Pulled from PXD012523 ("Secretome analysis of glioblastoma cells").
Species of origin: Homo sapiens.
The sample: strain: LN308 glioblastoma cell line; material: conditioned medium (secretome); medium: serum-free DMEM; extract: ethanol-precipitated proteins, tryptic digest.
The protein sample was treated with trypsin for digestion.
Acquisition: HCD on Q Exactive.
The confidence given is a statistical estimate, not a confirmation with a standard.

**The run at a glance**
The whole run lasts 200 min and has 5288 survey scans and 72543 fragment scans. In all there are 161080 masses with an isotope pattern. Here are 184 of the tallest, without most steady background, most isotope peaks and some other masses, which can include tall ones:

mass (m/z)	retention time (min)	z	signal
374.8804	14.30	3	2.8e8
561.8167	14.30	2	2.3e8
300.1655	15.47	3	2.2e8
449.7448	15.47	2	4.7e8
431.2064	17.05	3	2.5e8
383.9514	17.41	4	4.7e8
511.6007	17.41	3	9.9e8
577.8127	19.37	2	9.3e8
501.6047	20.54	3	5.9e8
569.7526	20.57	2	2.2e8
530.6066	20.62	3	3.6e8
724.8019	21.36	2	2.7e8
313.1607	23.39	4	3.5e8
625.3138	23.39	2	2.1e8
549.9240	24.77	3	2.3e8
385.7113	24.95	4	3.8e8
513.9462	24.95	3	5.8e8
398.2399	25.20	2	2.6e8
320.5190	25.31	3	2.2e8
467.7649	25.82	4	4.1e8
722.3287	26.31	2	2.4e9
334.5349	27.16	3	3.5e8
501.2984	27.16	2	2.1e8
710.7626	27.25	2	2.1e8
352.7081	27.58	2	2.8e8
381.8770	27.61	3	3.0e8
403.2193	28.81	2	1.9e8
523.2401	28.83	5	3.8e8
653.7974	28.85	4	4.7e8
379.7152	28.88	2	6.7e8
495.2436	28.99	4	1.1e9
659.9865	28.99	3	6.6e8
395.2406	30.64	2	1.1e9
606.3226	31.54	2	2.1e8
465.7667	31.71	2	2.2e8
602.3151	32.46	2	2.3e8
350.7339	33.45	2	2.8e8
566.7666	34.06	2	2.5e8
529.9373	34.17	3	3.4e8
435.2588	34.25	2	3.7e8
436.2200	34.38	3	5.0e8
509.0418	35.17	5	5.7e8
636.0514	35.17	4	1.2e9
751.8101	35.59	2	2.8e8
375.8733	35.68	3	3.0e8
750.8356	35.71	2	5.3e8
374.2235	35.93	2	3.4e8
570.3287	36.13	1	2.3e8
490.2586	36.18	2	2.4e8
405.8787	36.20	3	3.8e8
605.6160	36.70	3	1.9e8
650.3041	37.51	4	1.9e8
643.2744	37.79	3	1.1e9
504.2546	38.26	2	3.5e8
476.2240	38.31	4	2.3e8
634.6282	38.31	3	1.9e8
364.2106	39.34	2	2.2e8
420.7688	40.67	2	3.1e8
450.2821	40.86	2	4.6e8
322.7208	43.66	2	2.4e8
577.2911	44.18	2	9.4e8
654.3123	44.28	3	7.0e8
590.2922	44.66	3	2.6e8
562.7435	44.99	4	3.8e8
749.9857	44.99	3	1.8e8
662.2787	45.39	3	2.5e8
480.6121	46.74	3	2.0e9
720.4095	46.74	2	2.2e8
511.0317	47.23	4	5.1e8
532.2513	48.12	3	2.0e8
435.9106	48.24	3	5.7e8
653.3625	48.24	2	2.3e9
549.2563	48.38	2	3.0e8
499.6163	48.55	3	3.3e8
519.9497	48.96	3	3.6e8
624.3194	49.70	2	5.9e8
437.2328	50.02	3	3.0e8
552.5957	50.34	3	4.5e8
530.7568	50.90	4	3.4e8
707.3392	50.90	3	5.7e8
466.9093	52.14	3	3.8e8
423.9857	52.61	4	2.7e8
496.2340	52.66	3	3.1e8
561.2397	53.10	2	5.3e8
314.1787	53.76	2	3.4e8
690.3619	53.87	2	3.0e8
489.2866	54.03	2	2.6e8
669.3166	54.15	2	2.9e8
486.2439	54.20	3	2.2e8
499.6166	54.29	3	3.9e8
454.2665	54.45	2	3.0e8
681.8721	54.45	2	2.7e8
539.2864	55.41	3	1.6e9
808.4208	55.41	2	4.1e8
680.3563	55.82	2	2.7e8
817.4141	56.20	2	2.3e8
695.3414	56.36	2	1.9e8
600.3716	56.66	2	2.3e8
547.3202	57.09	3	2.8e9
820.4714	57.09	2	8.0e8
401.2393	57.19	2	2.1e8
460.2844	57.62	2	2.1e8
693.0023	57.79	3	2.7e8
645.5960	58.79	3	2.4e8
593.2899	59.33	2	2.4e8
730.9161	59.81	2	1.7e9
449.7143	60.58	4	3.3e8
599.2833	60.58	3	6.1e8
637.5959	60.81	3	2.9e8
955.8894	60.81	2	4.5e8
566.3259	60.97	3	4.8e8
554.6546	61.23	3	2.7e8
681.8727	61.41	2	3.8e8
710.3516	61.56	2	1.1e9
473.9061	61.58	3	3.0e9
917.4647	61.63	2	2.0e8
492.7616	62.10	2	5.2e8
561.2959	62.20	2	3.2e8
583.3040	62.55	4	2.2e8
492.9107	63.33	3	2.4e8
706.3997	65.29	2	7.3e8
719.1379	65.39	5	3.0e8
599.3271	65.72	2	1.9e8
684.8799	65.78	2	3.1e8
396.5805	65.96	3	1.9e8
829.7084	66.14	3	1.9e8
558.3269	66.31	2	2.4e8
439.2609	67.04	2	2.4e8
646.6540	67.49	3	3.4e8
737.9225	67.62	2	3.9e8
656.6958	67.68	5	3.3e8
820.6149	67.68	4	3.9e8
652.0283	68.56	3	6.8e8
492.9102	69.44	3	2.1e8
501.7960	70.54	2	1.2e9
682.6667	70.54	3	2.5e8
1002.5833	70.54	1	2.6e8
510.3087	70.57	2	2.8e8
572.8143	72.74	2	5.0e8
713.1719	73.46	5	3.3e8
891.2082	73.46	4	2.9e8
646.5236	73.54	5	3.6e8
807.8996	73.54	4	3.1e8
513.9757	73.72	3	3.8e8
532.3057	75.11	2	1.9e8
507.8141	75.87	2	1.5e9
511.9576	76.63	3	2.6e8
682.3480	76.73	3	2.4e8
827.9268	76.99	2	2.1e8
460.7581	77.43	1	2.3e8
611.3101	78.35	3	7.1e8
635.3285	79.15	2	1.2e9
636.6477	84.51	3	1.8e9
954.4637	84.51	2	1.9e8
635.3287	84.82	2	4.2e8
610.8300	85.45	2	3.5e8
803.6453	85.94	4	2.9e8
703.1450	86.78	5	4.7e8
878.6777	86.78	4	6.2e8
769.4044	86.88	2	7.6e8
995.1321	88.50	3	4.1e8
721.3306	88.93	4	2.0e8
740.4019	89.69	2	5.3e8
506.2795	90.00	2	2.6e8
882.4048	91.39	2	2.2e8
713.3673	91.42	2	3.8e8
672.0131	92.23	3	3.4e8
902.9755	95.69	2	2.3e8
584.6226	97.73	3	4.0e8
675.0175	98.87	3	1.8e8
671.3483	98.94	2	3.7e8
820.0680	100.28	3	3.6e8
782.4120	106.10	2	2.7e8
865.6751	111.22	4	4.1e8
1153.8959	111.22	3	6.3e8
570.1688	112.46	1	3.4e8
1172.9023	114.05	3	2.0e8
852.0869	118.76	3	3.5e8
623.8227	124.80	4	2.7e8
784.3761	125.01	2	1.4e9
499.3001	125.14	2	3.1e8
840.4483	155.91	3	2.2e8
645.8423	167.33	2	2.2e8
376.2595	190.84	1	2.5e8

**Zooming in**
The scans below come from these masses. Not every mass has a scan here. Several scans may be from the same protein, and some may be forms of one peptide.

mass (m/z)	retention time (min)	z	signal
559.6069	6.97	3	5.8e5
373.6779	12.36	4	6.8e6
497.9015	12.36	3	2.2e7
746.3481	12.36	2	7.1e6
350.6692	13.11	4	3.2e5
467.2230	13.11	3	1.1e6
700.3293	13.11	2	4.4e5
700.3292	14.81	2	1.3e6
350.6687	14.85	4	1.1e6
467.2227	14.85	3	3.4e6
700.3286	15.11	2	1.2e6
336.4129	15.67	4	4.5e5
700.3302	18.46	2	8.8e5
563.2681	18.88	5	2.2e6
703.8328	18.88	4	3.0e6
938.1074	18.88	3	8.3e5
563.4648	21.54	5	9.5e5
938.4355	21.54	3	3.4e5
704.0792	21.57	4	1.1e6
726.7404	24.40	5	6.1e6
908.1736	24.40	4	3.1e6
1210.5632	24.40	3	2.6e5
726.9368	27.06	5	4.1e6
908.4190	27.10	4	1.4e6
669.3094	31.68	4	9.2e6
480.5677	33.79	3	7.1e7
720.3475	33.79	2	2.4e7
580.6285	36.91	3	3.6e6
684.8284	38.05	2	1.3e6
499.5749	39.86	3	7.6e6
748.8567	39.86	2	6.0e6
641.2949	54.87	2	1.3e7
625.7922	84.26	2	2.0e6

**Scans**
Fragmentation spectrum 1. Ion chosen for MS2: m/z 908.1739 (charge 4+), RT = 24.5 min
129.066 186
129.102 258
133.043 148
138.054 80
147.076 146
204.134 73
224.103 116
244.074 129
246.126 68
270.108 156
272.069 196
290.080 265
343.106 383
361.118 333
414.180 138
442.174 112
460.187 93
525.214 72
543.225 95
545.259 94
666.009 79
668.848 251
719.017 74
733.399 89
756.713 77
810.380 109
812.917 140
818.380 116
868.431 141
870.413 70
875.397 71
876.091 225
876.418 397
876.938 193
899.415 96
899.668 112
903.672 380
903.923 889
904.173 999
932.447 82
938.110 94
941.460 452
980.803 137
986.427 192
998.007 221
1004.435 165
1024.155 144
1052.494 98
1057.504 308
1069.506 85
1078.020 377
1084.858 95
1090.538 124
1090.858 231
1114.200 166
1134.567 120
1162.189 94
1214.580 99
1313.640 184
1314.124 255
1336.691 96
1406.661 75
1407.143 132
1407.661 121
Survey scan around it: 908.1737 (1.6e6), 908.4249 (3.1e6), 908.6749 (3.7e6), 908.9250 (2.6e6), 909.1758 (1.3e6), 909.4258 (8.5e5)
Sequence: EC[Carbamidomethyl]AVTEKGEPTC[Carbamidomethyl]LC[Carbamidomethyl]IEQC[Carbamidomethyl]KPHKRPVC[Carbamidomethyl]GSNGK, 99%
Peak identities:
904.17 → precursor-NH3++++ isotope
903.92 → precursor-NH3++++
941.46 → y16++
876.42 → y22+++ isotope
343.11 → b3-H2O
903.67 → precursor-H2O++++
1078.02 → y18++
361.12 → b3
1057.50 → y27+++
290.08 → b2
129.10 → y1-H2O
668.85 → y12++
876.09 → y22+++
998.01 → y17++
272.07 → b2-H2O
876.94 → y15++
986.43 → b9-H2O
1313.64 → y22++
1114.20 → y29+++
1004.44 → b9
133.04 → imm. C(cam)
868.43 → y15-NH3++
812.92 → y14++
414.18 → PVC[Carbamidomethyl]G internal
980.80 → y25+++
1090.54 → y28+++
1134.57 → y19++
818.38 → b7
442.17 → b4-H2O
1214.58 → y20++
1336.69 → y12
543.23 → b5-H2O
938.11 → b23+++
460.19 → b4
1069.51 → y18-NH3++
932.45 → y16-H2O++
756.71 → y19+++
1406.66 → b23++
719.02 → y18+++
204.13 → y2
875.40 → b8

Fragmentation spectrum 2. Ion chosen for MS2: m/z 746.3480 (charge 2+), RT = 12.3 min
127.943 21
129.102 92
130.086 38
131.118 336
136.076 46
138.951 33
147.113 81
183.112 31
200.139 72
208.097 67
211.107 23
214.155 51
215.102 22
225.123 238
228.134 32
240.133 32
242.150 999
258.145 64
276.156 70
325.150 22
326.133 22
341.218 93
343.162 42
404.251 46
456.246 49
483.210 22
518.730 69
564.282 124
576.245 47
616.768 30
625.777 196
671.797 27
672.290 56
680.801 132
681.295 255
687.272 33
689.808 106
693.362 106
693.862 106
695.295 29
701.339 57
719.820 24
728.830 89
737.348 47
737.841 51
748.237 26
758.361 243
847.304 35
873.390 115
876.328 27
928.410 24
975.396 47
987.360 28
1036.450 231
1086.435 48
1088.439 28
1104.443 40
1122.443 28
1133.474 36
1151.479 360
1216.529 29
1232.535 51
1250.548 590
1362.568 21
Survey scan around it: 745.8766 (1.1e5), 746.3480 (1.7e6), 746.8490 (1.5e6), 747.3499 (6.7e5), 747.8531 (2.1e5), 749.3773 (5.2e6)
Sequence: IQVDYDGHC[Carbamidomethyl]KEK, 99%
Peak identities:
242.15 → b2
1250.55 → y10
1151.48 → y9
681.30 → y11-NH3++
758.36 → y6
225.12 → b2-NH3
1036.45 → y8
625.78 → y10++
680.80 → y11-H2O++
564.28 → y4
873.39 → y7
689.81 → y11++
341.22 → b3
129.10 → y1-H2O
147.11 → y1
200.14 → QV-CO internal
276.16 → y2
518.73 → y8++
258.15 → y2-H2O
701.34 → y5
737.84 → precursor-NH3++
1232.54 → y10-H2O
214.16 → a2
456.25 → b4
576.25 → y9++
737.35 → precursor-H2O++
404.25 → y3
136.08 → imm. Y
343.16 → QVD internal
130.09 → y1-NH3
1133.47 → y9-H2O
228.13 → QV internal
616.77 → y10-H2O++
1088.44 → b9
928.41 → b8
215.10 → VD internal
483.21 → GHC[Carbamidomethyl]K internal

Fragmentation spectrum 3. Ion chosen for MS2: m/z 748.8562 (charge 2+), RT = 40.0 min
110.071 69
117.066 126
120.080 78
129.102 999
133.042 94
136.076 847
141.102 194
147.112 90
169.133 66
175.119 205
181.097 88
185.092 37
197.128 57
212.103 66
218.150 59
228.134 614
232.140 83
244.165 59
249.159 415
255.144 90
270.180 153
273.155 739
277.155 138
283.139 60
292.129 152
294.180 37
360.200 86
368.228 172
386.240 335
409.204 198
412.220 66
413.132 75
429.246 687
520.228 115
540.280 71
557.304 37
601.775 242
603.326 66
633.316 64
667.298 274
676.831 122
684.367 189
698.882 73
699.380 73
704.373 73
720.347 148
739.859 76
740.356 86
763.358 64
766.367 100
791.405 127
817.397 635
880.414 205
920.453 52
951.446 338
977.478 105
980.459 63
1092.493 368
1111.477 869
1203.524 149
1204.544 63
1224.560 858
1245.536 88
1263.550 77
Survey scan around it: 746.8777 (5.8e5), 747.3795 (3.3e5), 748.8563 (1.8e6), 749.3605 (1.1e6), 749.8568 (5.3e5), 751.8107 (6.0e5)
Sequence: [Carbamidomethyl]-SKIC[Carbamidomethyl]ANVFC[Carbamidomethyl]GAGR, 70%; or SK[Carbamidomethyl]IC[Carbamidomethyl]ANVFC[Carbamidomethyl]GAGR, 5%; or another sequence or form, 25%
The site of the modification is ambiguous.
Peak identities for the leading candidate:
1111.48 → y10
1224.56 → y11
273.16 → b2
951.45 → y9
386.24 → b3
667.30 → y6
175.12 → y1
880.41 → y8
368.23 → b3-H2O
117.07 → a1
676.83 → y12++
520.23 → y5
977.48 → b8
766.37 → y7
133.04 → imm. C(cam)
255.14 → b2-H2O
740.36 → precursor-H2O++ isotope
360.20 → y4
232.14 → y2
120.08 → imm. F
739.86 → precursor-H2O++

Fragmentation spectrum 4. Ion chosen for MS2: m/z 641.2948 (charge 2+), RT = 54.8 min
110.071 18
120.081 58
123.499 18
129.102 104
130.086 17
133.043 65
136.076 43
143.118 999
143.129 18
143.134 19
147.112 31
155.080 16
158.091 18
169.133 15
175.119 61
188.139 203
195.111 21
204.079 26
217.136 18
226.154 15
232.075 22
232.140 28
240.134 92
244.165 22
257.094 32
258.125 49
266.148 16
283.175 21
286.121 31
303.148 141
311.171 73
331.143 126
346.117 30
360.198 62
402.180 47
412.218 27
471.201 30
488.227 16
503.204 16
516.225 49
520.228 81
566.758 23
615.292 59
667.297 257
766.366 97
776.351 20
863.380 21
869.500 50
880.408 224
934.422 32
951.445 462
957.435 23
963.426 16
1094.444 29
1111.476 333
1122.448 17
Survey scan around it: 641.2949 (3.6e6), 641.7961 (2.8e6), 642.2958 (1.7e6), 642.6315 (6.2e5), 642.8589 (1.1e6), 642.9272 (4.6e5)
Sequence: [Carbamidomethyl]-IC[Carbamidomethyl]ANVFC[Carbamidomethyl]GAGR, 85%; or another sequence or form, 15%
Peak identities:
143.12 → a1
951.45 → y9
1111.48 → y10
667.30 → y6
880.41 → y8
303.15 → a2
331.14 → b2
766.37 → y7
520.23 → y5
133.04 → imm. C(cam)
360.20 → y4
175.12 → y1
615.29 → b5
120.08 → imm. F
516.23 → b4
402.18 → b3
934.42 → y9-NH3
346.12 → C[Carbamidomethyl]AN internal
1094.44 → y10-NH3
232.14 → y2
204.08 → C[Carbamidomethyl]A-CO internal
232.08 → C[Carbamidomethyl]A internal
863.38 → y8-NH3
158.09 → y1-NH3
488.23 → a4
503.20 → y5-NH3

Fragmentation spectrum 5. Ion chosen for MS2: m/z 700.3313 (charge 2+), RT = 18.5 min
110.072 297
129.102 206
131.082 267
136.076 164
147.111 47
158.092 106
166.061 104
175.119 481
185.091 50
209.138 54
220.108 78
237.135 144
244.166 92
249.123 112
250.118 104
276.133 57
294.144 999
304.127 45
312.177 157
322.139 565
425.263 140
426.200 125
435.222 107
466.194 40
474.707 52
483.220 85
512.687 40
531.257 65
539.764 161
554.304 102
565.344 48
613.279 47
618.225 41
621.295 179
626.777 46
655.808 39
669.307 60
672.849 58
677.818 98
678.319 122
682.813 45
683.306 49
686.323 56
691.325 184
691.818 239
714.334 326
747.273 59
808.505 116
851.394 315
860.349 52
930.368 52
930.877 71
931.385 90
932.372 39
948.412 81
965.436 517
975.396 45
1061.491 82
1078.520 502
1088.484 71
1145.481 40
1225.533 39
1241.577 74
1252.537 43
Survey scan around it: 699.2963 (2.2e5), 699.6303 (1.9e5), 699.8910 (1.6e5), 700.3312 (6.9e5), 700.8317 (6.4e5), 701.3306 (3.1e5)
Sequence: [Carbamidomethyl]-TYLNHC[Carbamidomethyl]ELHR, 65%; or another sequence or form, 35%
Peak identities:
294.14 → a2
322.14 → b2
965.44 → y7
1078.52 → y8
175.12 → y1
714.33 → y5
851.39 → y6
110.07 → imm. H
131.08 → a1
691.82 → precursor-NH3++
691.33 → precursor-H2O++
621.30 → y9++
136.08 → imm. Y
539.76 → y8++
312.18 → y2
425.26 → y3
426.20 → y6++
435.22 → b3
158.09 → y1-NH3
554.30 → y4
483.22 → y7++
1061.49 → y8-NH3
948.41 → y7-NH3
1241.58 → y9
1088.48 → b8
531.26 → b4-H2O
686.32 → b5
474.71 → y7-NH3++
613.28 → b9++
304.13 → b2-H2O
975.40 → b7
1225.53 → b9

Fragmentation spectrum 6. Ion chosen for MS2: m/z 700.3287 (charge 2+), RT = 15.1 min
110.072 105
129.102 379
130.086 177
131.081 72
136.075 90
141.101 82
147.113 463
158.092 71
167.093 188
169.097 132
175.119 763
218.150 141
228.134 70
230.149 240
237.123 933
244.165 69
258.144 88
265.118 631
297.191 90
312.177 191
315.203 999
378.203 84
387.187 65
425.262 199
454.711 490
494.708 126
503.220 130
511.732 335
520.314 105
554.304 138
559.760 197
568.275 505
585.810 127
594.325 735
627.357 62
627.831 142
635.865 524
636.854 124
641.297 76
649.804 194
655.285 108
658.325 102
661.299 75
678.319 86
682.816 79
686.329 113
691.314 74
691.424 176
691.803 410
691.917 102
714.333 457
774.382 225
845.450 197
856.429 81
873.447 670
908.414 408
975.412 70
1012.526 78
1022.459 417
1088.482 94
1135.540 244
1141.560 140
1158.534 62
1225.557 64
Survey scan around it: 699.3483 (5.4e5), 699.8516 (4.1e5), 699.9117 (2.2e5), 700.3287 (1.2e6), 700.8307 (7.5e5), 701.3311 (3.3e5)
Sequence: TYLNH[Carbamidomethyl]C[Carbamidomethyl]ELHR, 90%
Peak identities:
237.12 → a2
175.12 → y1
265.12 → b2
568.28 → y8++
454.71 → y6++
714.33 → y5
1022.46 → y7
908.41 → y6
511.73 → y7++
1135.54 → y8
425.26 → y3
559.76 → y8-NH3++
649.80 → y9++
312.18 → y2
554.30 → y4
503.22 → y7-NH3++
686.33 → b5
110.07 → imm. H
658.33 → a5
1088.48 → b8
136.08 → imm. Y
378.20 → b3
641.30 → y9-NH3++
158.09 → y1-NH3
228.13 → LN internal

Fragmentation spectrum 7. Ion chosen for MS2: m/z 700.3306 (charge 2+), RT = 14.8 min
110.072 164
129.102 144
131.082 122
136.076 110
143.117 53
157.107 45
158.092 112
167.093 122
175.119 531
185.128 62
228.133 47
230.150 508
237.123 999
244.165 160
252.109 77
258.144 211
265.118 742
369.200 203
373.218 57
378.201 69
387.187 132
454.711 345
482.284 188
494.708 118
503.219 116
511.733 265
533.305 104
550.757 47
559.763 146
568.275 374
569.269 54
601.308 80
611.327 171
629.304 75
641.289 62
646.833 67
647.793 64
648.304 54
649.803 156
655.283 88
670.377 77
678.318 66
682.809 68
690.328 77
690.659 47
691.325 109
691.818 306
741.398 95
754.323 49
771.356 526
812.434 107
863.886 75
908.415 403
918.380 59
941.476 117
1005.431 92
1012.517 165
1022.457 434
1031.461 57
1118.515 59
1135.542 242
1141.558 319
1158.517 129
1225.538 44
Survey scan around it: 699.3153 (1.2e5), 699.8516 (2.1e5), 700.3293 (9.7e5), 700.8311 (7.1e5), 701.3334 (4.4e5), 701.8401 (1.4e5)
The same precursor as scan 6 and at about the same time. A modification may sit on another residue here, which would move the fragments between the two sites. Recurring here: that scan's y1, y6, y6++, y7, y7++, y8, y8++ and y9++.
Sequence: TYLNHC[Carbamidomethyl]ELH[Carbamidomethyl]R, 90%
Peak identities:
237.12 → a2
265.12 → b2
175.12 → y1
771.36 → y5
1022.46 → y7
908.42 → y6
568.28 → y8++
454.71 → y6++
691.82 → precursor-NH3++
511.73 → y7++
1135.54 → y8
369.20 → y2
482.28 → y3
611.33 → y4
110.07 → imm. H
649.80 → y9++
559.76 → y8-NH3++
503.22 → y7-NH3++
158.09 → y1-NH3
136.08 → imm. Y
691.33 → precursor-H2O++
1005.43 → y7-NH3
601.31 → a5
252.11 → NH internal
629.30 → b5
378.20 → b3
641.29 → y9-NH3++
918.38 → b7
1118.52 → y8-NH3
1031.46 → b8
754.32 → y5-NH3
228.13 → LN internal
157.11 → y1-H2O
1225.54 → b9

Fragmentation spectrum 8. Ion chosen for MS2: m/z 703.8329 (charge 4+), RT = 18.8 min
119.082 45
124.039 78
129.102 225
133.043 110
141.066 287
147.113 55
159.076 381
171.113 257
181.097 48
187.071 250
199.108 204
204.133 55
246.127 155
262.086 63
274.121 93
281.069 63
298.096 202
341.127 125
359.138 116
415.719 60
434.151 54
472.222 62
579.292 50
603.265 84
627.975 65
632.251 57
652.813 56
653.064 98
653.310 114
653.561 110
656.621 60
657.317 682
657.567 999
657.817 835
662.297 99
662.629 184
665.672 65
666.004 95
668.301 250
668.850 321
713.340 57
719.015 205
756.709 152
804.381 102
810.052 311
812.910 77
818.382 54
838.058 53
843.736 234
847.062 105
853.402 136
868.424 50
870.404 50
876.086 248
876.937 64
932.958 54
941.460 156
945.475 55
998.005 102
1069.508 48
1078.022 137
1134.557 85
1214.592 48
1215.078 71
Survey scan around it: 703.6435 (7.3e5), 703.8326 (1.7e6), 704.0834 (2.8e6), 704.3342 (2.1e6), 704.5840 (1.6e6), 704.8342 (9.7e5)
Against scan 1, this peptide measures about 817.36 Da lighter. The peaks in common include scan 1's y15++, y16++, y17++, y18++, y18+++, y19++, y19+++ and y22+++. Shifted by that mass: scan 1's b9 to 187.07 (b2 here).
Sequence: GEPTC[Carbamidomethyl]LC[Carbamidomethyl]IEQC[Carbamidomethyl]KPHKRPVC[Carbamidomethyl]GSNGK, 99%
Peak identities:
657.57 → y22++++ isotope
657.82 → y22++++ 2nd isotope
657.32 → y22++++
159.08 → a2
668.85 → y12++
810.05 → y20+++
187.07 → b2
876.09 → y22+++
843.74 → y21+++
129.10 → y1-H2O
719.02 → y18+++
941.46 → y16++
756.71 → y19+++
1078.02 → y18++
341.13 → PTC[Carbamidomethyl]-H2O internal
359.14 → PTC[Carbamidomethyl] internal
133.04 → imm. C(cam)
998.01 → y17++
666.00 → y17+++ isotope
1134.56 → y19++
812.91 → y14++
627.98 → y16+++
665.67 → y17+++
876.94 → y15++
472.22 → PTC[Carbamidomethyl]L internal
632.25 → PTC[Carbamidomethyl]LC[Carbamidomethyl] internal
147.11 → y1
204.13 → y2
434.15 → C[Carbamidomethyl]LC[Carbamidomethyl] internal
932.96 → y16-NH3++
818.38 → y8
868.42 → y15-NH3++
870.40 → b22+++
1069.51 → y18-NH3++

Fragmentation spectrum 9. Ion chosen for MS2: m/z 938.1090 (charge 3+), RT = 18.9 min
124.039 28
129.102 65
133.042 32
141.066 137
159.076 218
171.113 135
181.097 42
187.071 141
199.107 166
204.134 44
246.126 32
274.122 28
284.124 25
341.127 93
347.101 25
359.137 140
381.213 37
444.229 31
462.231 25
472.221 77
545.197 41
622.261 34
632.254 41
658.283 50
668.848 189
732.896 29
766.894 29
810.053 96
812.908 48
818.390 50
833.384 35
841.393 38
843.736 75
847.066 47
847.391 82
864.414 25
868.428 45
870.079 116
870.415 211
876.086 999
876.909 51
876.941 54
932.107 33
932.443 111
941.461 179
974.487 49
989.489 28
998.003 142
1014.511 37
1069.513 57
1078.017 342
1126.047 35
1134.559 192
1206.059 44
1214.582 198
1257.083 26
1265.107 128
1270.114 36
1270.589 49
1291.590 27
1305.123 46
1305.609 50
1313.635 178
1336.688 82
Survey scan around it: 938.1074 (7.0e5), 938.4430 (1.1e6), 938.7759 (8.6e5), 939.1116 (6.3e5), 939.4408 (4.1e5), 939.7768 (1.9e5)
Same neutral mass as scan 8, at another charge and at about the same time. Shared peaks include that scan's y14++, y15++, y16++, y17++, y18++, y19++, y21+++ and y22+++.
Sequence: GEPTC[Carbamidomethyl]LC[Carbamidomethyl]IEQC[Carbamidomethyl]KPHKRPVC[Carbamidomethyl]GSNGK, 99%
Peak identities:
876.09 → y22+++
1078.02 → y18++
159.08 → a2
1214.58 → y20++
1134.56 → y19++
668.85 → y12++
941.46 → y16++
1313.64 → y22++
199.11 → PT internal
998.00 → y17++
187.07 → b2
359.14 → PTC[Carbamidomethyl] internal
171.11 → PT-CO internal
1265.11 → y21++
341.13 → PTC[Carbamidomethyl]-H2O internal
1336.69 → y12
472.22 → PTC[Carbamidomethyl]L internal
843.74 → y21+++
129.10 → y1-H2O
1069.51 → y18-NH3++
876.94 → y15++
658.28 → b6
974.49 → y9
812.91 → y14++
1305.12 → y22-NH3++
868.43 → y15-NH3++
204.13 → y2
1206.06 → y20-NH3++
181.10 → PT-H2O internal
632.25 → PTC[Carbamidomethyl]LC[Carbamidomethyl] internal
545.20 → b5
1126.05 → y19-NH3++
622.26 → y6
932.11 → precursor-H2O+++
246.13 → C[Carbamidomethyl]L-CO internal
133.04 → imm. C(cam)
732.90 → y13++
989.49 → y17-NH3++
274.12 → C[Carbamidomethyl]L internal
462.23 → y5
284.12 → b3

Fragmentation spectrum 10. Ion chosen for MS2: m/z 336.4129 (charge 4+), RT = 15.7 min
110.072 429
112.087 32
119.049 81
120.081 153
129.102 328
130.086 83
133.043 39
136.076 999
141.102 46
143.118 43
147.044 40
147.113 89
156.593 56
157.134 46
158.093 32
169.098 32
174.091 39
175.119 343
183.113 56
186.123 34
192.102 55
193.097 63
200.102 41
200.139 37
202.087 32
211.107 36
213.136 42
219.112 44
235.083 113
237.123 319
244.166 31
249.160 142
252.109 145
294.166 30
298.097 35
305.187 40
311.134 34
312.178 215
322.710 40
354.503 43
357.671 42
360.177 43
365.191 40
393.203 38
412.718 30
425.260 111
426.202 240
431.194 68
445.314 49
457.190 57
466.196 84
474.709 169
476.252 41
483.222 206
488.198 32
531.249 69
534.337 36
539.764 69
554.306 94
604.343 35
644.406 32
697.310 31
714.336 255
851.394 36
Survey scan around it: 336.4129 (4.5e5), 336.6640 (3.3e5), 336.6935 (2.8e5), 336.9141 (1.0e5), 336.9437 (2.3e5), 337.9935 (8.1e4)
Relative to scan 6, this peptide measures about 57.02 Da lighter. The peaks in common include scan 6's y1, y2, y3, y4 and y5. Shifted by that mass, divided by the ion's charge: scan 6's y6 to 851.39, y6++ to 426.20, y7++ to 483.22, y8++ to 539.76.
Sequence: TYLNHC[Carbamidomethyl]ELHR, 99%
Peak identities:
136.08 → imm. Y
110.07 → imm. H
175.12 → y1
237.12 → a2
714.34 → y5
426.20 → y6++
312.18 → y2
483.22 → y7++
474.71 → y7-NH3++
252.11 → NH internal
425.26 → y3
554.31 → y4
539.76 → y8++
531.25 → y8-NH3++
156.59 → y2++
360.18 → y8+++
357.67 → y5++
213.14 → y3++
365.19 → LNH internal
133.04 → imm. C(cam)
851.39 → y6
298.10 → HC[Carbamidomethyl] internal
158.09 → y1-NH3
112.09 → imm. R-NH3
697.31 → y5-NH3
294.17 → y2-H2O

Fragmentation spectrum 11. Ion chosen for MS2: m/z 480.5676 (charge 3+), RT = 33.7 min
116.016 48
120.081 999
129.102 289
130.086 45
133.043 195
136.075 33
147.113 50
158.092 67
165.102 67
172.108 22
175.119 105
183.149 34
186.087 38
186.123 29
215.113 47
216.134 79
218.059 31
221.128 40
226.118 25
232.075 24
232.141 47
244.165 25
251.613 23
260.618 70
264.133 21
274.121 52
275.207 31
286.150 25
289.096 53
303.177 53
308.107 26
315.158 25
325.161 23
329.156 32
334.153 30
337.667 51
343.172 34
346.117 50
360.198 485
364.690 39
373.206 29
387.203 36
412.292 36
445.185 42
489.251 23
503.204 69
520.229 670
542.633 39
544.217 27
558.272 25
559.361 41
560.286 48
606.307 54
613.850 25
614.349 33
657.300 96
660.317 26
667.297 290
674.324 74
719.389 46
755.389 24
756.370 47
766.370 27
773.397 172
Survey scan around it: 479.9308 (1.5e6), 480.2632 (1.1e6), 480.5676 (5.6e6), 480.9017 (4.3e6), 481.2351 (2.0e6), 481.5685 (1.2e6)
Relative to scan 4, the neutral mass is about 158.11 Da heavier. The peaks in common include scan 4's y1, y2, y4, y5, y6 and y7. Moved by the same mass: scan 4's b2 to 489.25 (b4 here), b3 to 560.29 (b5 here), b4 to 674.32 (b6 here), b5 to 773.40 (b7 here).
Sequence: SKIC[Carbamidomethyl]ANVFC[Carbamidomethyl]GAGR, 95%
Peak identities:
120.08 → imm. F
520.23 → y5
360.20 → y4
667.30 → y6
133.04 → imm. C(cam)
773.40 → b7
175.12 → y1
657.30 → b6-NH3
216.13 → b2
674.32 → b6
260.62 → y5++
503.20 → y5-NH3
158.09 → y1-NH3
303.18 → y3
289.10 → C[Carbamidomethyl]GA internal
274.12 → IC[Carbamidomethyl] internal
337.67 → b6++
346.12 → C[Carbamidomethyl]AN internal
560.29 → b5
756.37 → b7-NH3
215.11 → y2-NH3
232.14 → y2
445.19 → C[Carbamidomethyl]ANV internal
186.09 → AN internal
387.20 → b7++
343.17 → y4-NH3
329.16 → b6-NH3++
218.06 → C[Carbamidomethyl]G internal
334.15 → y6++
766.37 → y7
308.11 → FC[Carbamidomethyl] internal
286.15 → y3-NH3
232.08 → C[Carbamidomethyl]A internal
755.39 → b7-H2O
489.25 → b4
Probable co-eluting peptide: KAVLFC[Carbamidomethyl]LSEDKK/3 at m/z 479.93, with y1 147.11, y2 275.21, b4 412.29, b5 559.36, y5 606.31, b6 719.39

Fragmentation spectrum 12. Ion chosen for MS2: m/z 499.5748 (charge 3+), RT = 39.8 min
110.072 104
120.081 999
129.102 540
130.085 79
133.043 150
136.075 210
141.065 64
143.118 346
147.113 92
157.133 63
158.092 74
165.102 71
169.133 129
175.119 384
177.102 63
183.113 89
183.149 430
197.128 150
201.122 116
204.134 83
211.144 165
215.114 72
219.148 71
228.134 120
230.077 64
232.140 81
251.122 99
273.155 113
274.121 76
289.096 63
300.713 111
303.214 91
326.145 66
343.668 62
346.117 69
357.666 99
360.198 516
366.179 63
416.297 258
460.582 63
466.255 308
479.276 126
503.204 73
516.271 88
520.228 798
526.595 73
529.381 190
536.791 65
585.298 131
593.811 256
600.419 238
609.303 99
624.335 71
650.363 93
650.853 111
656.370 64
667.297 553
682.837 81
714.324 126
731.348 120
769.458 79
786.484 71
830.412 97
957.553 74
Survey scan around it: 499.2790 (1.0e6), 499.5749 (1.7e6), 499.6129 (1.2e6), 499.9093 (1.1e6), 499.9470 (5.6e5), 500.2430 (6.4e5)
Sequence: [Carbamidomethyl]-SKIC[Carbamidomethyl]ANVFC[Carbamidomethyl]GAGR, 45%; or SK[Carbamidomethyl]IC[Carbamidomethyl]ANVFC[Carbamidomethyl]GAGR, 20%; or another sequence or form, 35%
The site of the modification is ambiguous.
Peak identities for the leading candidate:
120.08 → imm. F
520.23 → y5
667.30 → y6
360.20 → y4
175.12 → y1
133.04 → imm. C(cam)
714.32 → b6-NH3
731.35 → b6
273.16 → b2
357.67 → b6-NH3++
830.41 → b7
232.14 → y2
158.09 → y1-NH3
503.20 → y5-NH3
215.11 → y2-NH3
346.12 → C[Carbamidomethyl]AN internal
289.10 → C[Carbamidomethyl]GA internal
366.18 → b6++

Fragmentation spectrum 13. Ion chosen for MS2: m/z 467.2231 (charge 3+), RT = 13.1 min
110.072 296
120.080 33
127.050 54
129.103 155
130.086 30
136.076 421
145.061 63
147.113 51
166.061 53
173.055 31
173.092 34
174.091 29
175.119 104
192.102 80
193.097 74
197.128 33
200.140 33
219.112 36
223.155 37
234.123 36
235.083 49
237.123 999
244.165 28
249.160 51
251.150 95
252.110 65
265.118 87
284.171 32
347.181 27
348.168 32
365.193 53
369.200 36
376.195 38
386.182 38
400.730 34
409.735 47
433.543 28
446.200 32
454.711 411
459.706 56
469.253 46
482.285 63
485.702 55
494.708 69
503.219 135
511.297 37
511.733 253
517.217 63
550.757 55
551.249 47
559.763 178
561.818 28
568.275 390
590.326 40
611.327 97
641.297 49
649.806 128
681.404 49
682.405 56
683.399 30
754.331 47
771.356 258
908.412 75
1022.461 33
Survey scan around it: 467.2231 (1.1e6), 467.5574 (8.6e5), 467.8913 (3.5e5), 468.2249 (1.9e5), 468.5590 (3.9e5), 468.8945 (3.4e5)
The same neutral mass as scan 7, in a different charge state, but 2 min earlier. Recurring here: that scan's y4, y5, y6, y6++, y7, y7++, y8++ and y9++.
Sequence: TYLNHC[Carbamidomethyl]ELH[Carbamidomethyl]R, 90%
Peak identities:
237.12 → a2
136.08 → imm. Y
454.71 → y6++
568.28 → y8++
110.07 → imm. H
771.36 → y5
511.73 → y7++
559.76 → y8-NH3++
503.22 → y7-NH3++
649.81 → y9++
175.12 → y1
611.33 → y4
265.12 → b2
908.41 → y6
252.11 → NH internal
482.29 → y3
365.19 → LNH internal
641.30 → y9-NH3++
754.33 → y5-NH3
386.18 → y5++
369.20 → y2
1022.46 → y7
446.20 → y6-NH3++
433.54 → y9+++

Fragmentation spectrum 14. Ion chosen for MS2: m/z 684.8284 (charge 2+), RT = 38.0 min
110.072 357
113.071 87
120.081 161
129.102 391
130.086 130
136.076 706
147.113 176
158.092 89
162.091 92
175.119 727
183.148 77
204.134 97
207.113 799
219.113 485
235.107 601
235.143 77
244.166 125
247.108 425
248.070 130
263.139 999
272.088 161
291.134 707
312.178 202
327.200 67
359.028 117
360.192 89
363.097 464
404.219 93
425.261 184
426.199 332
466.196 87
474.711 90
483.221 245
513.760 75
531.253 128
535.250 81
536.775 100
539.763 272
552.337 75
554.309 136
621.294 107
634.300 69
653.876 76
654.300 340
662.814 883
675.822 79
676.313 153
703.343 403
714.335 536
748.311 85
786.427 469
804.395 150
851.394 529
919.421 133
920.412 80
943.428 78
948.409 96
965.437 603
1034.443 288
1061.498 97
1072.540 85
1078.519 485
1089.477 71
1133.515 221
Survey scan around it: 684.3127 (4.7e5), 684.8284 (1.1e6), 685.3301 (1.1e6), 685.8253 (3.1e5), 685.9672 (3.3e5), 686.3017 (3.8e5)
Compared with scan 10, this peptide measures about 26.02 Da heavier. The peaks in common include that scan's y2, y3, y4, y5, y6, y6++, y7++ and y8++.
Sequence: [Delta:H(2)C(2)]-TYLNHC[Carbamidomethyl]ELHR, 80%; or another sequence or form, 20%
Peak identities:
263.14 → a2
175.12 → y1
291.13 → b2
136.08 → imm. Y
965.44 → y7
714.34 → y5
851.39 → y6
1078.52 → y8
110.07 → imm. H
426.20 → y6++
539.76 → y8++
483.22 → y7++
312.18 → y2
425.26 → y3
676.31 → precursor-NH3++
554.31 → y4
531.25 → y8-NH3++
621.29 → y9++
1061.50 → y8-NH3
948.41 → y7-NH3
404.22 → b3
474.71 → y7-NH3++
158.09 → y1-NH3
675.82 → precursor-H2O++

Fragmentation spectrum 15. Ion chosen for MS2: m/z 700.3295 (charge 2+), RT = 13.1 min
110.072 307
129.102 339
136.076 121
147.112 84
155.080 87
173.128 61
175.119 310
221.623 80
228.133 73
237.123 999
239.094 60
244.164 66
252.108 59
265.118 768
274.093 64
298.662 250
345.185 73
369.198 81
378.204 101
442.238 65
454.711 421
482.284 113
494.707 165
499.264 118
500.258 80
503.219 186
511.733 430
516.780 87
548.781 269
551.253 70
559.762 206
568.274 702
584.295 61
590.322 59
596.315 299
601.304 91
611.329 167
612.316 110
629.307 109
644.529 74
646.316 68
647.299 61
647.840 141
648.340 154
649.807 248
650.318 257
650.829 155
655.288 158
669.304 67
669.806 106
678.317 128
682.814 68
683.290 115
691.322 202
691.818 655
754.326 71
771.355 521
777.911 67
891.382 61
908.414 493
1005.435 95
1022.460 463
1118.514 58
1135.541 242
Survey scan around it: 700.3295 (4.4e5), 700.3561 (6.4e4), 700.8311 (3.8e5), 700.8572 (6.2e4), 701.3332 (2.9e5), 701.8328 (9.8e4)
Same precursor as scan 6, but 2 min earlier. A modification may sit on another residue here, which would move the fragments between the two sites. Shared peaks include that scan's y1, y6, y6++, y7, y7++, y8, y8++ and y9++.
Sequence: TYLNHC[Carbamidomethyl]ELH[Carbamidomethyl]R, 90%
Peak identities:
237.12 → a2
265.12 → b2
568.27 → y8++
691.82 → precursor-NH3++
771.36 → y5
908.41 → y6
1022.46 → y7
511.73 → y7++
454.71 → y6++
175.12 → y1
110.07 → imm. H
649.81 → y9++
1135.54 → y8
559.76 → y8-NH3++
691.32 → precursor-H2O++
503.22 → y7-NH3++
611.33 → y4
136.08 → imm. Y
482.28 → y3
629.31 → b5
378.20 → b3
1005.44 → y7-NH3
369.20 → y2
228.13 → LN internal
754.33 → y5-NH3
891.38 → y6-NH3
252.11 → NH internal
1118.51 → y8-NH3

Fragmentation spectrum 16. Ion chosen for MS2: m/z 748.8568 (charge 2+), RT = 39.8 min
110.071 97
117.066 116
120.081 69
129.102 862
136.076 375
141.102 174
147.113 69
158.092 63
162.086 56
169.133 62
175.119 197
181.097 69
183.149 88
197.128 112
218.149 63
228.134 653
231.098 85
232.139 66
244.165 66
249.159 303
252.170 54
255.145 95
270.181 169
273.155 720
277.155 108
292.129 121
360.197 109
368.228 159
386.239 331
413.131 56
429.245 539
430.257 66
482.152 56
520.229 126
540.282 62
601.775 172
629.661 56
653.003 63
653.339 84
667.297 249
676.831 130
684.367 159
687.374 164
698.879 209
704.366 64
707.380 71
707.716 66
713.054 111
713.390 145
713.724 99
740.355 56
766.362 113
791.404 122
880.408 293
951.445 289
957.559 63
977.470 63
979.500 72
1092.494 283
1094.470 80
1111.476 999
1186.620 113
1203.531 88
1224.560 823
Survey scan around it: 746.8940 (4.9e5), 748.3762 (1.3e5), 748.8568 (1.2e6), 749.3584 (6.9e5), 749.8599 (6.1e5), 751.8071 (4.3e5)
Relative to scan 11, this peptide measures about 57.02 Da heavier. Shared peaks include that scan's y1, y2, y4, y5, y6 and y7. Shifted by that mass: that scan's b2 to 273.16.
Sequence: [Carbamidomethyl]-SKIC[Carbamidomethyl]ANVFC[Carbamidomethyl]GAGR, 80%; or another sequence or form, 20%
Peak identities:
1111.48 → y10
1224.56 → y11
273.16 → b2
386.24 → b3
880.41 → y8
951.45 → y9
667.30 → y6
175.12 → y1
368.23 → b3-H2O
676.83 → y12++
520.23 → y5
117.07 → a1
766.36 → y7
360.20 → y4
255.15 → b2-H2O
120.08 → imm. F
232.14 → y2
158.09 → y1-NH3

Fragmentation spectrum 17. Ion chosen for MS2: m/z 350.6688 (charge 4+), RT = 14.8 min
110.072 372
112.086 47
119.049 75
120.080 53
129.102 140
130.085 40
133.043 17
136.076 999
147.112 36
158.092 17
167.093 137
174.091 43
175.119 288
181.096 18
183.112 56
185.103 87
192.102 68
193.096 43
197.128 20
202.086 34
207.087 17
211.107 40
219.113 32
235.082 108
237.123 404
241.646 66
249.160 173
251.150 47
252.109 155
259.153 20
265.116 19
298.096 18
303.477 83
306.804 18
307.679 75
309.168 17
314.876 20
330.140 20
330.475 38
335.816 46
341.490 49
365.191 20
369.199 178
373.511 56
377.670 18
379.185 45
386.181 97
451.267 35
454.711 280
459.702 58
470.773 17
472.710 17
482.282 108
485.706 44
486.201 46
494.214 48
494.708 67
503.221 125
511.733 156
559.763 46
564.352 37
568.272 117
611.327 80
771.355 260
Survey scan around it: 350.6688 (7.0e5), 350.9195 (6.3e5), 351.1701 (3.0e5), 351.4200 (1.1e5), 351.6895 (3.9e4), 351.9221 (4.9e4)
Same neutral mass as scan 7, at another charge and at about the same time. Shared peaks include that scan's y1, y2, y3, y4, y5, y6++, y7++ and y8++.
Sequence: TYLNHC[Carbamidomethyl]ELH[Carbamidomethyl]R, 90%
Peak identities:
136.08 → imm. Y
237.12 → a2
110.07 → imm. H
175.12 → y1
454.71 → y6++
771.36 → y5
369.20 → y2
511.73 → y7++
252.11 → NH internal
503.22 → y7-NH3++
568.27 → y8++
482.28 → y3
386.18 → y5++
185.10 → y2++
303.48 → y6+++
611.33 → y4
241.65 → y3++
341.49 → y7+++
112.09 → imm. R-NH3
559.76 → y8-NH3++
379.19 → y8+++
365.19 → LNH internal
265.12 → b2
377.67 → y5-NH3++
298.10 → HC[Carbamidomethyl] internal
133.04 → imm. C(cam)
158.09 → y1-NH3

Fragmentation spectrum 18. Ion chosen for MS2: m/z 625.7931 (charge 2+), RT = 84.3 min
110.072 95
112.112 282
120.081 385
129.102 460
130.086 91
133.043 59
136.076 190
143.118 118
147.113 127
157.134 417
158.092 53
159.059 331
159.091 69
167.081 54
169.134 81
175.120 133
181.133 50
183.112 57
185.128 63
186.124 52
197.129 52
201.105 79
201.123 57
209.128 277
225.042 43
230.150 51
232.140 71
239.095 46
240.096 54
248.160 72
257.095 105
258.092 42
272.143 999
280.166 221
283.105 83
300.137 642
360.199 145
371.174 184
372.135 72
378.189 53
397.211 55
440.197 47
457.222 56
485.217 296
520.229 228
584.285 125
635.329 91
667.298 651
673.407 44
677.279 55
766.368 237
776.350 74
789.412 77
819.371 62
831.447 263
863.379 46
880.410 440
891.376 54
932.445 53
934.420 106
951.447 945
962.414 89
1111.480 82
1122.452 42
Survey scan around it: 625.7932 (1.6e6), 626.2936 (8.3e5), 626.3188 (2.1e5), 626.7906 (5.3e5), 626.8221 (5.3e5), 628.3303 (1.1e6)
Compared with scan 4, this peptide measures about 31.00 Da lighter. The peaks in common include scan 4's y2, y4, y5, y6, y7, y8, y9 and y10. Shifted by that mass: scan 4's b2 to 300.14, b3 to 371.17, b4 to 485.22, b5 to 584.29.
Sequence: [Delta:H(2)C(2)]-IC[Carbamidomethyl]ANVFC[Carbamidomethyl]GAGR, 90%
Peak identities:
272.14 → a2
951.45 → y9
667.30 → y6
300.14 → b2
880.41 → y8
120.08 → imm. F
485.22 → b4
112.11 → a1
766.37 → y7
520.23 → y5
371.17 → b3
360.20 → y4
175.12 → y1
584.29 → b5
934.42 → y9-NH3
1111.48 → y10
232.14 → y2
133.04 → imm. C(cam)
457.22 → a4
158.09 → y1-NH3
863.38 → y8-NH3

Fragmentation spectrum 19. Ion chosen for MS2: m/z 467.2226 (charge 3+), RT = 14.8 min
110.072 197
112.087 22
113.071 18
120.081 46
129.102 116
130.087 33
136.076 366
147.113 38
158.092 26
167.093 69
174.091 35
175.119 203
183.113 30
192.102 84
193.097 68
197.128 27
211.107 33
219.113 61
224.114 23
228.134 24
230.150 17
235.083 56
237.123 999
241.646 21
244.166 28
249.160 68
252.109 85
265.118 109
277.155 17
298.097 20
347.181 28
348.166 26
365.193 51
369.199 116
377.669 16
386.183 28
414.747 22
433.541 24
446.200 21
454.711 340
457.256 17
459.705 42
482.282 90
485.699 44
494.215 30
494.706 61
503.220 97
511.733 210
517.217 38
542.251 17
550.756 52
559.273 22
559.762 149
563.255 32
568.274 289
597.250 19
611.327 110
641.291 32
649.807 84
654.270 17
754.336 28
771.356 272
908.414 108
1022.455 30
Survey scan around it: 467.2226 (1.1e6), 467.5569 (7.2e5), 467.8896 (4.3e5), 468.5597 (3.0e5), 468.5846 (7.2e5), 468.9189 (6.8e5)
The same neutral mass as scan 17, at another charge and at about the same time. Shared peaks include scan 17's y3, y3++, y4, y5, y5++, y6++, y7++ and y8++.
Sequence: TYLNHC[Carbamidomethyl]ELH[Carbamidomethyl]R, 90%
Peak identities:
237.12 → a2
136.08 → imm. Y
454.71 → y6++
568.27 → y8++
771.36 → y5
511.73 → y7++
175.12 → y1
110.07 → imm. H
559.76 → y8-NH3++
369.20 → y2
611.33 → y4
265.12 → b2
908.41 → y6
503.22 → y7-NH3++
482.28 → y3
252.11 → NH internal
649.81 → y9++
249.16 → YL-CO internal
365.19 → LNH internal
641.29 → y9-NH3++
1022.46 → y7
386.18 → y5++
754.34 → y5-NH3
158.09 → y1-NH3
228.13 → LN internal
433.54 → y9+++
224.11 → NH-CO internal
559.27 → y8-H2O++
112.09 → imm. R-NH3
446.20 → y6-NH3++
241.65 → y3++
298.10 → HC[Carbamidomethyl] internal
277.16 → YL internal
377.67 → y5-NH3++

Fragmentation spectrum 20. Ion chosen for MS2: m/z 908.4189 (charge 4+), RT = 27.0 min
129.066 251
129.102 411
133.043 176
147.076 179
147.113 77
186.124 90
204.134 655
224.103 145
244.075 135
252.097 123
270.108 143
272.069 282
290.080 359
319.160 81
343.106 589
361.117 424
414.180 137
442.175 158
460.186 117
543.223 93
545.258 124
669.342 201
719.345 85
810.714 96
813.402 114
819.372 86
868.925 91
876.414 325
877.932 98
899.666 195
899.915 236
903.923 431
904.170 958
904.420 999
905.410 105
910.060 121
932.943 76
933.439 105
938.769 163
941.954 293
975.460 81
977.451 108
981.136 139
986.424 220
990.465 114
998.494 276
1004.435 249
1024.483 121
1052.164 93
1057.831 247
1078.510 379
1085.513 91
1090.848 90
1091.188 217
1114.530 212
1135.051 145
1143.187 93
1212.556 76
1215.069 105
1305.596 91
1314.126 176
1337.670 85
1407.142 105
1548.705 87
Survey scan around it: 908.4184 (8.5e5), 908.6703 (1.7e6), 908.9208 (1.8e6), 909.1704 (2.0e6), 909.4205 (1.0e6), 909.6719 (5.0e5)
Relative to scan 1, this peptide measures about 0.98 Da heavier. The peaks in common include scan 1's b2, b3, b4, b9 and y2. Shifted by that mass, divided by the ion's charge: that scan's y12 to 1337.67, y12++ to 669.34, y14++ to 813.40, y16++ to 941.95, y17++ to 998.49.
Sequence: EC[Carbamidomethyl]AVTEKGEPTC[Carbamidomethyl]LC[Carbamidomethyl]IEQC[Carbamidomethyl]KPHKRPVC[Carbamidomethyl]GSN[Deamidated]GK, 98%
Peak identities:
904.42 → precursor-NH3++++ isotope
904.17 → precursor-NH3++++
204.13 → y2
343.11 → b3-H2O
903.92 → precursor-H2O++++
361.12 → b3
129.10 → y1-H2O
1078.51 → y18++
290.08 → b2
876.41 → y22+++
941.95 → y16++
272.07 → b2-H2O
998.49 → y17++
1004.44 → b9
1057.83 → y27+++
986.42 → b9-H2O
1091.19 → y28+++ isotope
1114.53 → y29+++
669.34 → y12++
1314.13 → y22++
133.04 → imm. C(cam)
442.18 → b4-H2O
1135.05 → y19++
981.14 → y25+++
414.18 → PVC[Carbamidomethyl]G internal
460.19 → b4
813.40 → y14++
1407.14 → y24++
1215.07 → y20++
933.44 → y16-NH3++
1143.19 → b29+++
543.22 → b5-H2O
868.93 → y15-NH3++
1305.60 → y22-NH3++
186.12 → y2-H2O
1090.85 → y28+++
819.37 → y8
719.35 → y18+++
1337.67 → y12
319.16 → y3
975.46 → y9
147.11 → y1
932.94 → y16-H2O++

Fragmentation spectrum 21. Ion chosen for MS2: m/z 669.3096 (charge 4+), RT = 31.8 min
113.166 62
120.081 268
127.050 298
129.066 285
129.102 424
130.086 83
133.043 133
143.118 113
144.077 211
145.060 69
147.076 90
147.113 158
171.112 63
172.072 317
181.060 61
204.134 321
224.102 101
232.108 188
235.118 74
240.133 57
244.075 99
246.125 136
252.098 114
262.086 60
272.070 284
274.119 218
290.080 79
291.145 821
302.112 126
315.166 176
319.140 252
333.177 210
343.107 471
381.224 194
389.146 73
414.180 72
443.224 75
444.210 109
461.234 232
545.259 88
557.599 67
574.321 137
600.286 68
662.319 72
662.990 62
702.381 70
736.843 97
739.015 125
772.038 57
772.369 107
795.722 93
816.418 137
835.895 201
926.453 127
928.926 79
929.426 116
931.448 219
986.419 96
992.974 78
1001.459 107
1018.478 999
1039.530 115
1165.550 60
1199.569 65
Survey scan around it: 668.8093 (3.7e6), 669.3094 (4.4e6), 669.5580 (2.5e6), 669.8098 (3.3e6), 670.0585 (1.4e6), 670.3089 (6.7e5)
Relative to scan 1, this peptide measures about 955.46 Da lighter. The peaks in common include that scan's b2. Shifted by that mass, divided by the ion's charge: scan 1's y12 to 381.22 (y3 here), y18++ to 600.29 (y9++ here), y20++ to 736.84 (y11++ here), y22++ to 835.90 (y13++ here), y22+++ to 557.60 (y13+++ here).
Sequence: EC[Carbamidomethyl]AVTEKGEPTC[Carbamidomethyl]LC[Carbamidomethyl]IEQC[Carbamidomethyl]KPHK, 99%
Peak identities:
343.11 → b3-H2O
129.10 → y1-H2O
272.07 → b2-H2O
835.90 → y13++
381.22 → y3
315.17 → EKG internal
147.11 → y1
133.04 → imm. C(cam)
926.45 → y7
739.02 → y18+++
929.43 → y15++ isotope
1039.53 → y8
444.21 → EKGE internal
772.37 → y19+++ isotope
736.84 → y11++
986.42 → b9-H2O
795.72 → y20+++
130.09 → y1-NH3
290.08 → b2
928.93 → y15++
992.97 → y16++
662.32 → y16+++
600.29 → y9++
557.60 → y13+++
1199.57 → y9
262.09 → a2
772.04 → y19+++

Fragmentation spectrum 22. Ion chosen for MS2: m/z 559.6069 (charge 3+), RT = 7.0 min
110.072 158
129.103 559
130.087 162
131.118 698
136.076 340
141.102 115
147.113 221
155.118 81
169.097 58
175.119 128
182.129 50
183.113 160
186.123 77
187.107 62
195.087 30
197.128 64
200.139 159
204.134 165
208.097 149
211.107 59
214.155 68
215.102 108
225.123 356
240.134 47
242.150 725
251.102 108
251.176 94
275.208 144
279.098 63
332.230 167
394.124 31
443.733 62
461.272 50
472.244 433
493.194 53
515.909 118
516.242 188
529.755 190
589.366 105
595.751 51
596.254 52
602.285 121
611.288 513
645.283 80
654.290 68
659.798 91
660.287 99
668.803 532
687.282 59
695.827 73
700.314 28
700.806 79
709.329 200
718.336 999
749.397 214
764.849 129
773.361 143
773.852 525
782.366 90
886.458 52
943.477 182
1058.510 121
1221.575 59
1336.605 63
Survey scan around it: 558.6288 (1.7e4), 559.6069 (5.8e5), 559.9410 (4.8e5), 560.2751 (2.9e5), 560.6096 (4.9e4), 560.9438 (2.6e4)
Compared with scan 2, this peptide measures about 185.12 Da heavier. Shared peaks include that scan's b2 and y1. Shifted by that mass: that scan's y2 to 461.27 (y3 here), y3 to 589.37 (y4 here), y4 to 749.40 (y5 here), y5 to 886.46 (y6 here), y6 to 943.48 (y7 here).
Sequence: IQVDYDGHC[Carbamidomethyl]KEK[Carbamidomethyl]K, 55%; or IQVDYDGHC[Carbamidomethyl]KE[Carbamidomethyl]KK, 20%; or another sequence or form, 25%
The site of the modification is ambiguous.
Peak identities for the leading candidate:
718.34 → y11++
242.15 → b2
129.10 → y1-H2O
668.80 → y10++
773.85 → y12-NH3++
611.29 → y9++
472.24 → y7++
225.12 → b2-NH3
136.08 → imm. Y
147.11 → y1
749.40 → y5
709.33 → y11-H2O++
529.76 → y8++
943.48 → y7
332.23 → y2
130.09 → y1-NH3
110.07 → imm. H
1058.51 → y8
602.29 → b5-NH3
215.10 → VD internal
251.10 → DY-CO internal
589.37 → y4
660.29 → y10-NH3++
659.80 → y10-H2O++
782.37 → y12++
214.16 → a2
279.10 → DY internal
1336.61 → y10
187.11 → VD-CO internal
443.73 → y6++
1221.58 → y9
493.19 → VDYD internal
886.46 → y6
461.27 → y3
394.12 → DYD internal
195.09 → GH internal

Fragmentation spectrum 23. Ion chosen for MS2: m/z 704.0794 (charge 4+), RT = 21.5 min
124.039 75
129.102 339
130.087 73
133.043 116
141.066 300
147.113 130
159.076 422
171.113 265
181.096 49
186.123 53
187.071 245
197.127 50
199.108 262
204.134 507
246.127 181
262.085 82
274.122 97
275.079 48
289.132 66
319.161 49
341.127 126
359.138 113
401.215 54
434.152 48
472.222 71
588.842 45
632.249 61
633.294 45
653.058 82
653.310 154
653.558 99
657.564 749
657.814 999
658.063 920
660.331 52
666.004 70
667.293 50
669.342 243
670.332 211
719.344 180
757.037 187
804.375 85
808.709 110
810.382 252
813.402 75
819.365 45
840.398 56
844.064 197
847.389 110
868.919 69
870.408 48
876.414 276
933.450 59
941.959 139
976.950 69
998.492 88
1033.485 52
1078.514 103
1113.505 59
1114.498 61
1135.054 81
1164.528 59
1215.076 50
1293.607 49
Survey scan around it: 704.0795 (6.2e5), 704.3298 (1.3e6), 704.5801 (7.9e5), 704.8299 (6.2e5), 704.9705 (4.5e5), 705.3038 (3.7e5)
Relative to scan 9, this peptide measures about 0.98 Da heavier. The peaks in common include scan 9's b2 and y2. Shifted by that mass, divided by the ion's charge: scan 9's y12++ to 669.34, y14++ to 813.40, y16++ to 941.96, y17++ to 998.49, y18++ to 1078.51.
Sequence: GEPTC[Carbamidomethyl]LC[Carbamidomethyl]IEQC[Carbamidomethyl]KPHKRPVC[Carbamidomethyl]GSN[Deamidated]GK, 99%
Peak identities:
657.81 → y22++++ isotope
658.06 → y22++++ 2nd isotope
657.56 → y22++++
204.13 → y2
159.08 → a2
129.10 → y1-H2O
876.41 → y22+++
810.38 → y20+++
187.07 → b2
669.34 → y12++
844.06 → y21+++
757.04 → y19+++
719.34 → y18+++
941.96 → y16++
147.11 → y1
341.13 → PTC[Carbamidomethyl]-H2O internal
133.04 → imm. C(cam)
359.14 → PTC[Carbamidomethyl] internal
1078.51 → y18++
998.49 → y17++
1135.05 → y19++
813.40 → y14++
130.09 → y1-NH3
472.22 → PTC[Carbamidomethyl]L internal
666.00 → y17+++
868.92 → y15-NH3++
632.25 → PTC[Carbamidomethyl]LC[Carbamidomethyl] internal
186.12 → y2-H2O
660.33 → y12-H2O++
1215.08 → y20++
319.16 → y3
434.15 → C[Carbamidomethyl]LC[Carbamidomethyl] internal
819.37 → y8

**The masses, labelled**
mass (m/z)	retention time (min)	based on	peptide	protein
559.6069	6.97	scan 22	IQVDYDGHC[Carbamidomethyl]KEK[Carbamidomethyl]K (uncertain)	FSTL1, if the peptide is right
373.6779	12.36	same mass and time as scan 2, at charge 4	IQVDYDGHC[Carbamidomethyl]KEK	FSTL1
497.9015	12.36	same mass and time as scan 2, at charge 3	IQVDYDGHC[Carbamidomethyl]KEK	FSTL1
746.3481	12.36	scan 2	IQVDYDGHC[Carbamidomethyl]KEK	FSTL1
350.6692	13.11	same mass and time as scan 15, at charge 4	TYLNHC[Carbamidomethyl]ELH[Carbamidomethyl]R	FSTL1
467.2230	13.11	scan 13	TYLNHC[Carbamidomethyl]ELH[Carbamidomethyl]R	FSTL1
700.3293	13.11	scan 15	TYLNHC[Carbamidomethyl]ELH[Carbamidomethyl]R	FSTL1
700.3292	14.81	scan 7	TYLNHC[Carbamidomethyl]ELH[Carbamidomethyl]R	FSTL1
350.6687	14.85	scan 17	TYLNHC[Carbamidomethyl]ELH[Carbamidomethyl]R	FSTL1
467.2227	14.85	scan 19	TYLNHC[Carbamidomethyl]ELH[Carbamidomethyl]R	FSTL1
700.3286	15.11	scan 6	TYLNH[Carbamidomethyl]C[Carbamidomethyl]ELHR	FSTL1
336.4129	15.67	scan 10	TYLNHC[Carbamidomethyl]ELHR	FSTL1
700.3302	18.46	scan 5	[Carbamidomethyl]-TYLNHC[Carbamidomethyl]ELHR (uncertain)	FSTL1, if the peptide is right
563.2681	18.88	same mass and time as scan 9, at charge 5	GEPTC[Carbamidomethyl]LC[Carbamidomethyl]IEQC[Carbamidomethyl]KPHKRPVC[Carbamidomethyl]GSNGK	FSTL1
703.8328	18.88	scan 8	GEPTC[Carbamidomethyl]LC[Carbamidomethyl]IEQC[Carbamidomethyl]KPHKRPVC[Carbamidomethyl]GSNGK	FSTL1
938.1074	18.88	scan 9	GEPTC[Carbamidomethyl]LC[Carbamidomethyl]IEQC[Carbamidomethyl]KPHKRPVC[Carbamidomethyl]GSNGK	FSTL1
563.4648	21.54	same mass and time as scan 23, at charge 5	GEPTC[Carbamidomethyl]LC[Carbamidomethyl]IEQC[Carbamidomethyl]KPHKRPVC[Carbamidomethyl]GSN[Deamidated]GK	FSTL1
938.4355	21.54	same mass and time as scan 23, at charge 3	GEPTC[Carbamidomethyl]LC[Carbamidomethyl]IEQC[Carbamidomethyl]KPHKRPVC[Carbamidomethyl]GSN[Deamidated]GK	FSTL1
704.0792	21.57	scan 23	GEPTC[Carbamidomethyl]LC[Carbamidomethyl]IEQC[Carbamidomethyl]KPHKRPVC[Carbamidomethyl]GSN[Deamidated]GK	FSTL1
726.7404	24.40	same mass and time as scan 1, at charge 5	EC[Carbamidomethyl]AVTEKGEPTC[Carbamidomethyl]LC[Carbamidomethyl]IEQC[Carbamidomethyl]KPHKRPVC[Carbamidomethyl]GSNGK	FSTL1
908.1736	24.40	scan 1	EC[Carbamidomethyl]AVTEKGEPTC[Carbamidomethyl]LC[Carbamidomethyl]IEQC[Carbamidomethyl]KPHKRPVC[Carbamidomethyl]GSNGK	FSTL1
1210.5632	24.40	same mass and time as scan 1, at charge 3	EC[Carbamidomethyl]AVTEKGEPTC[Carbamidomethyl]LC[Carbamidomethyl]IEQC[Carbamidomethyl]KPHKRPVC[Carbamidomethyl]GSNGK	FSTL1
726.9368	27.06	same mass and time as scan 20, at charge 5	EC[Carbamidomethyl]AVTEKGEPTC[Carbamidomethyl]LC[Carbamidomethyl]IEQC[Carbamidomethyl]KPHKRPVC[Carbamidomethyl]GSN[Deamidated]GK	FSTL1
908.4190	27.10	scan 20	EC[Carbamidomethyl]AVTEKGEPTC[Carbamidomethyl]LC[Carbamidomethyl]IEQC[Carbamidomethyl]KPHKRPVC[Carbamidomethyl]GSN[Deamidated]GK	FSTL1
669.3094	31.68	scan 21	EC[Carbamidomethyl]AVTEKGEPTC[Carbamidomethyl]LC[Carbamidomethyl]IEQC[Carbamidomethyl]KPHK	FSTL1
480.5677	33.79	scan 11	SKIC[Carbamidomethyl]ANVFC[Carbamidomethyl]GAGR	FSTL1
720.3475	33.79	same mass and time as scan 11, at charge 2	SKIC[Carbamidomethyl]ANVFC[Carbamidomethyl]GAGR	FSTL1
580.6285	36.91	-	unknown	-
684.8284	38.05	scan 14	[Delta:H(2)C(2)]-TYLNHC[Carbamidomethyl]ELHR (uncertain)	FSTL1, if the peptide is right
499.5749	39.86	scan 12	[Carbamidomethyl]-SKIC[Carbamidomethyl]ANVFC[Carbamidomethyl]GAGR (only a guess)	FSTL1, if the peptide is right
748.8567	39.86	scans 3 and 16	[Carbamidomethyl]-SKIC[Carbamidomethyl]ANVFC[Carbamidomethyl]GAGR (uncertain)	FSTL1, if the peptide is right
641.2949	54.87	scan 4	[Carbamidomethyl]-IC[Carbamidomethyl]ANVFC[Carbamidomethyl]GAGR	FSTL1
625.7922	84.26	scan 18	[Delta:H(2)C(2)]-IC[Carbamidomethyl]ANVFC[Carbamidomethyl]GAGR	FSTL1

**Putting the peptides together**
- Scans 1, 2, 4, 6, 7, 8, 9, 10, 11, 13, 15, 17, 18, 19, 20, 21 and 23: 7 peptides of Follistatin-related protein 1 (FSTL1, Q12841). These scans cover residues 28-81 and 90-101 of its 308 residues. Scans 3, 5, 12, 14, 16 and 22 may belong here too.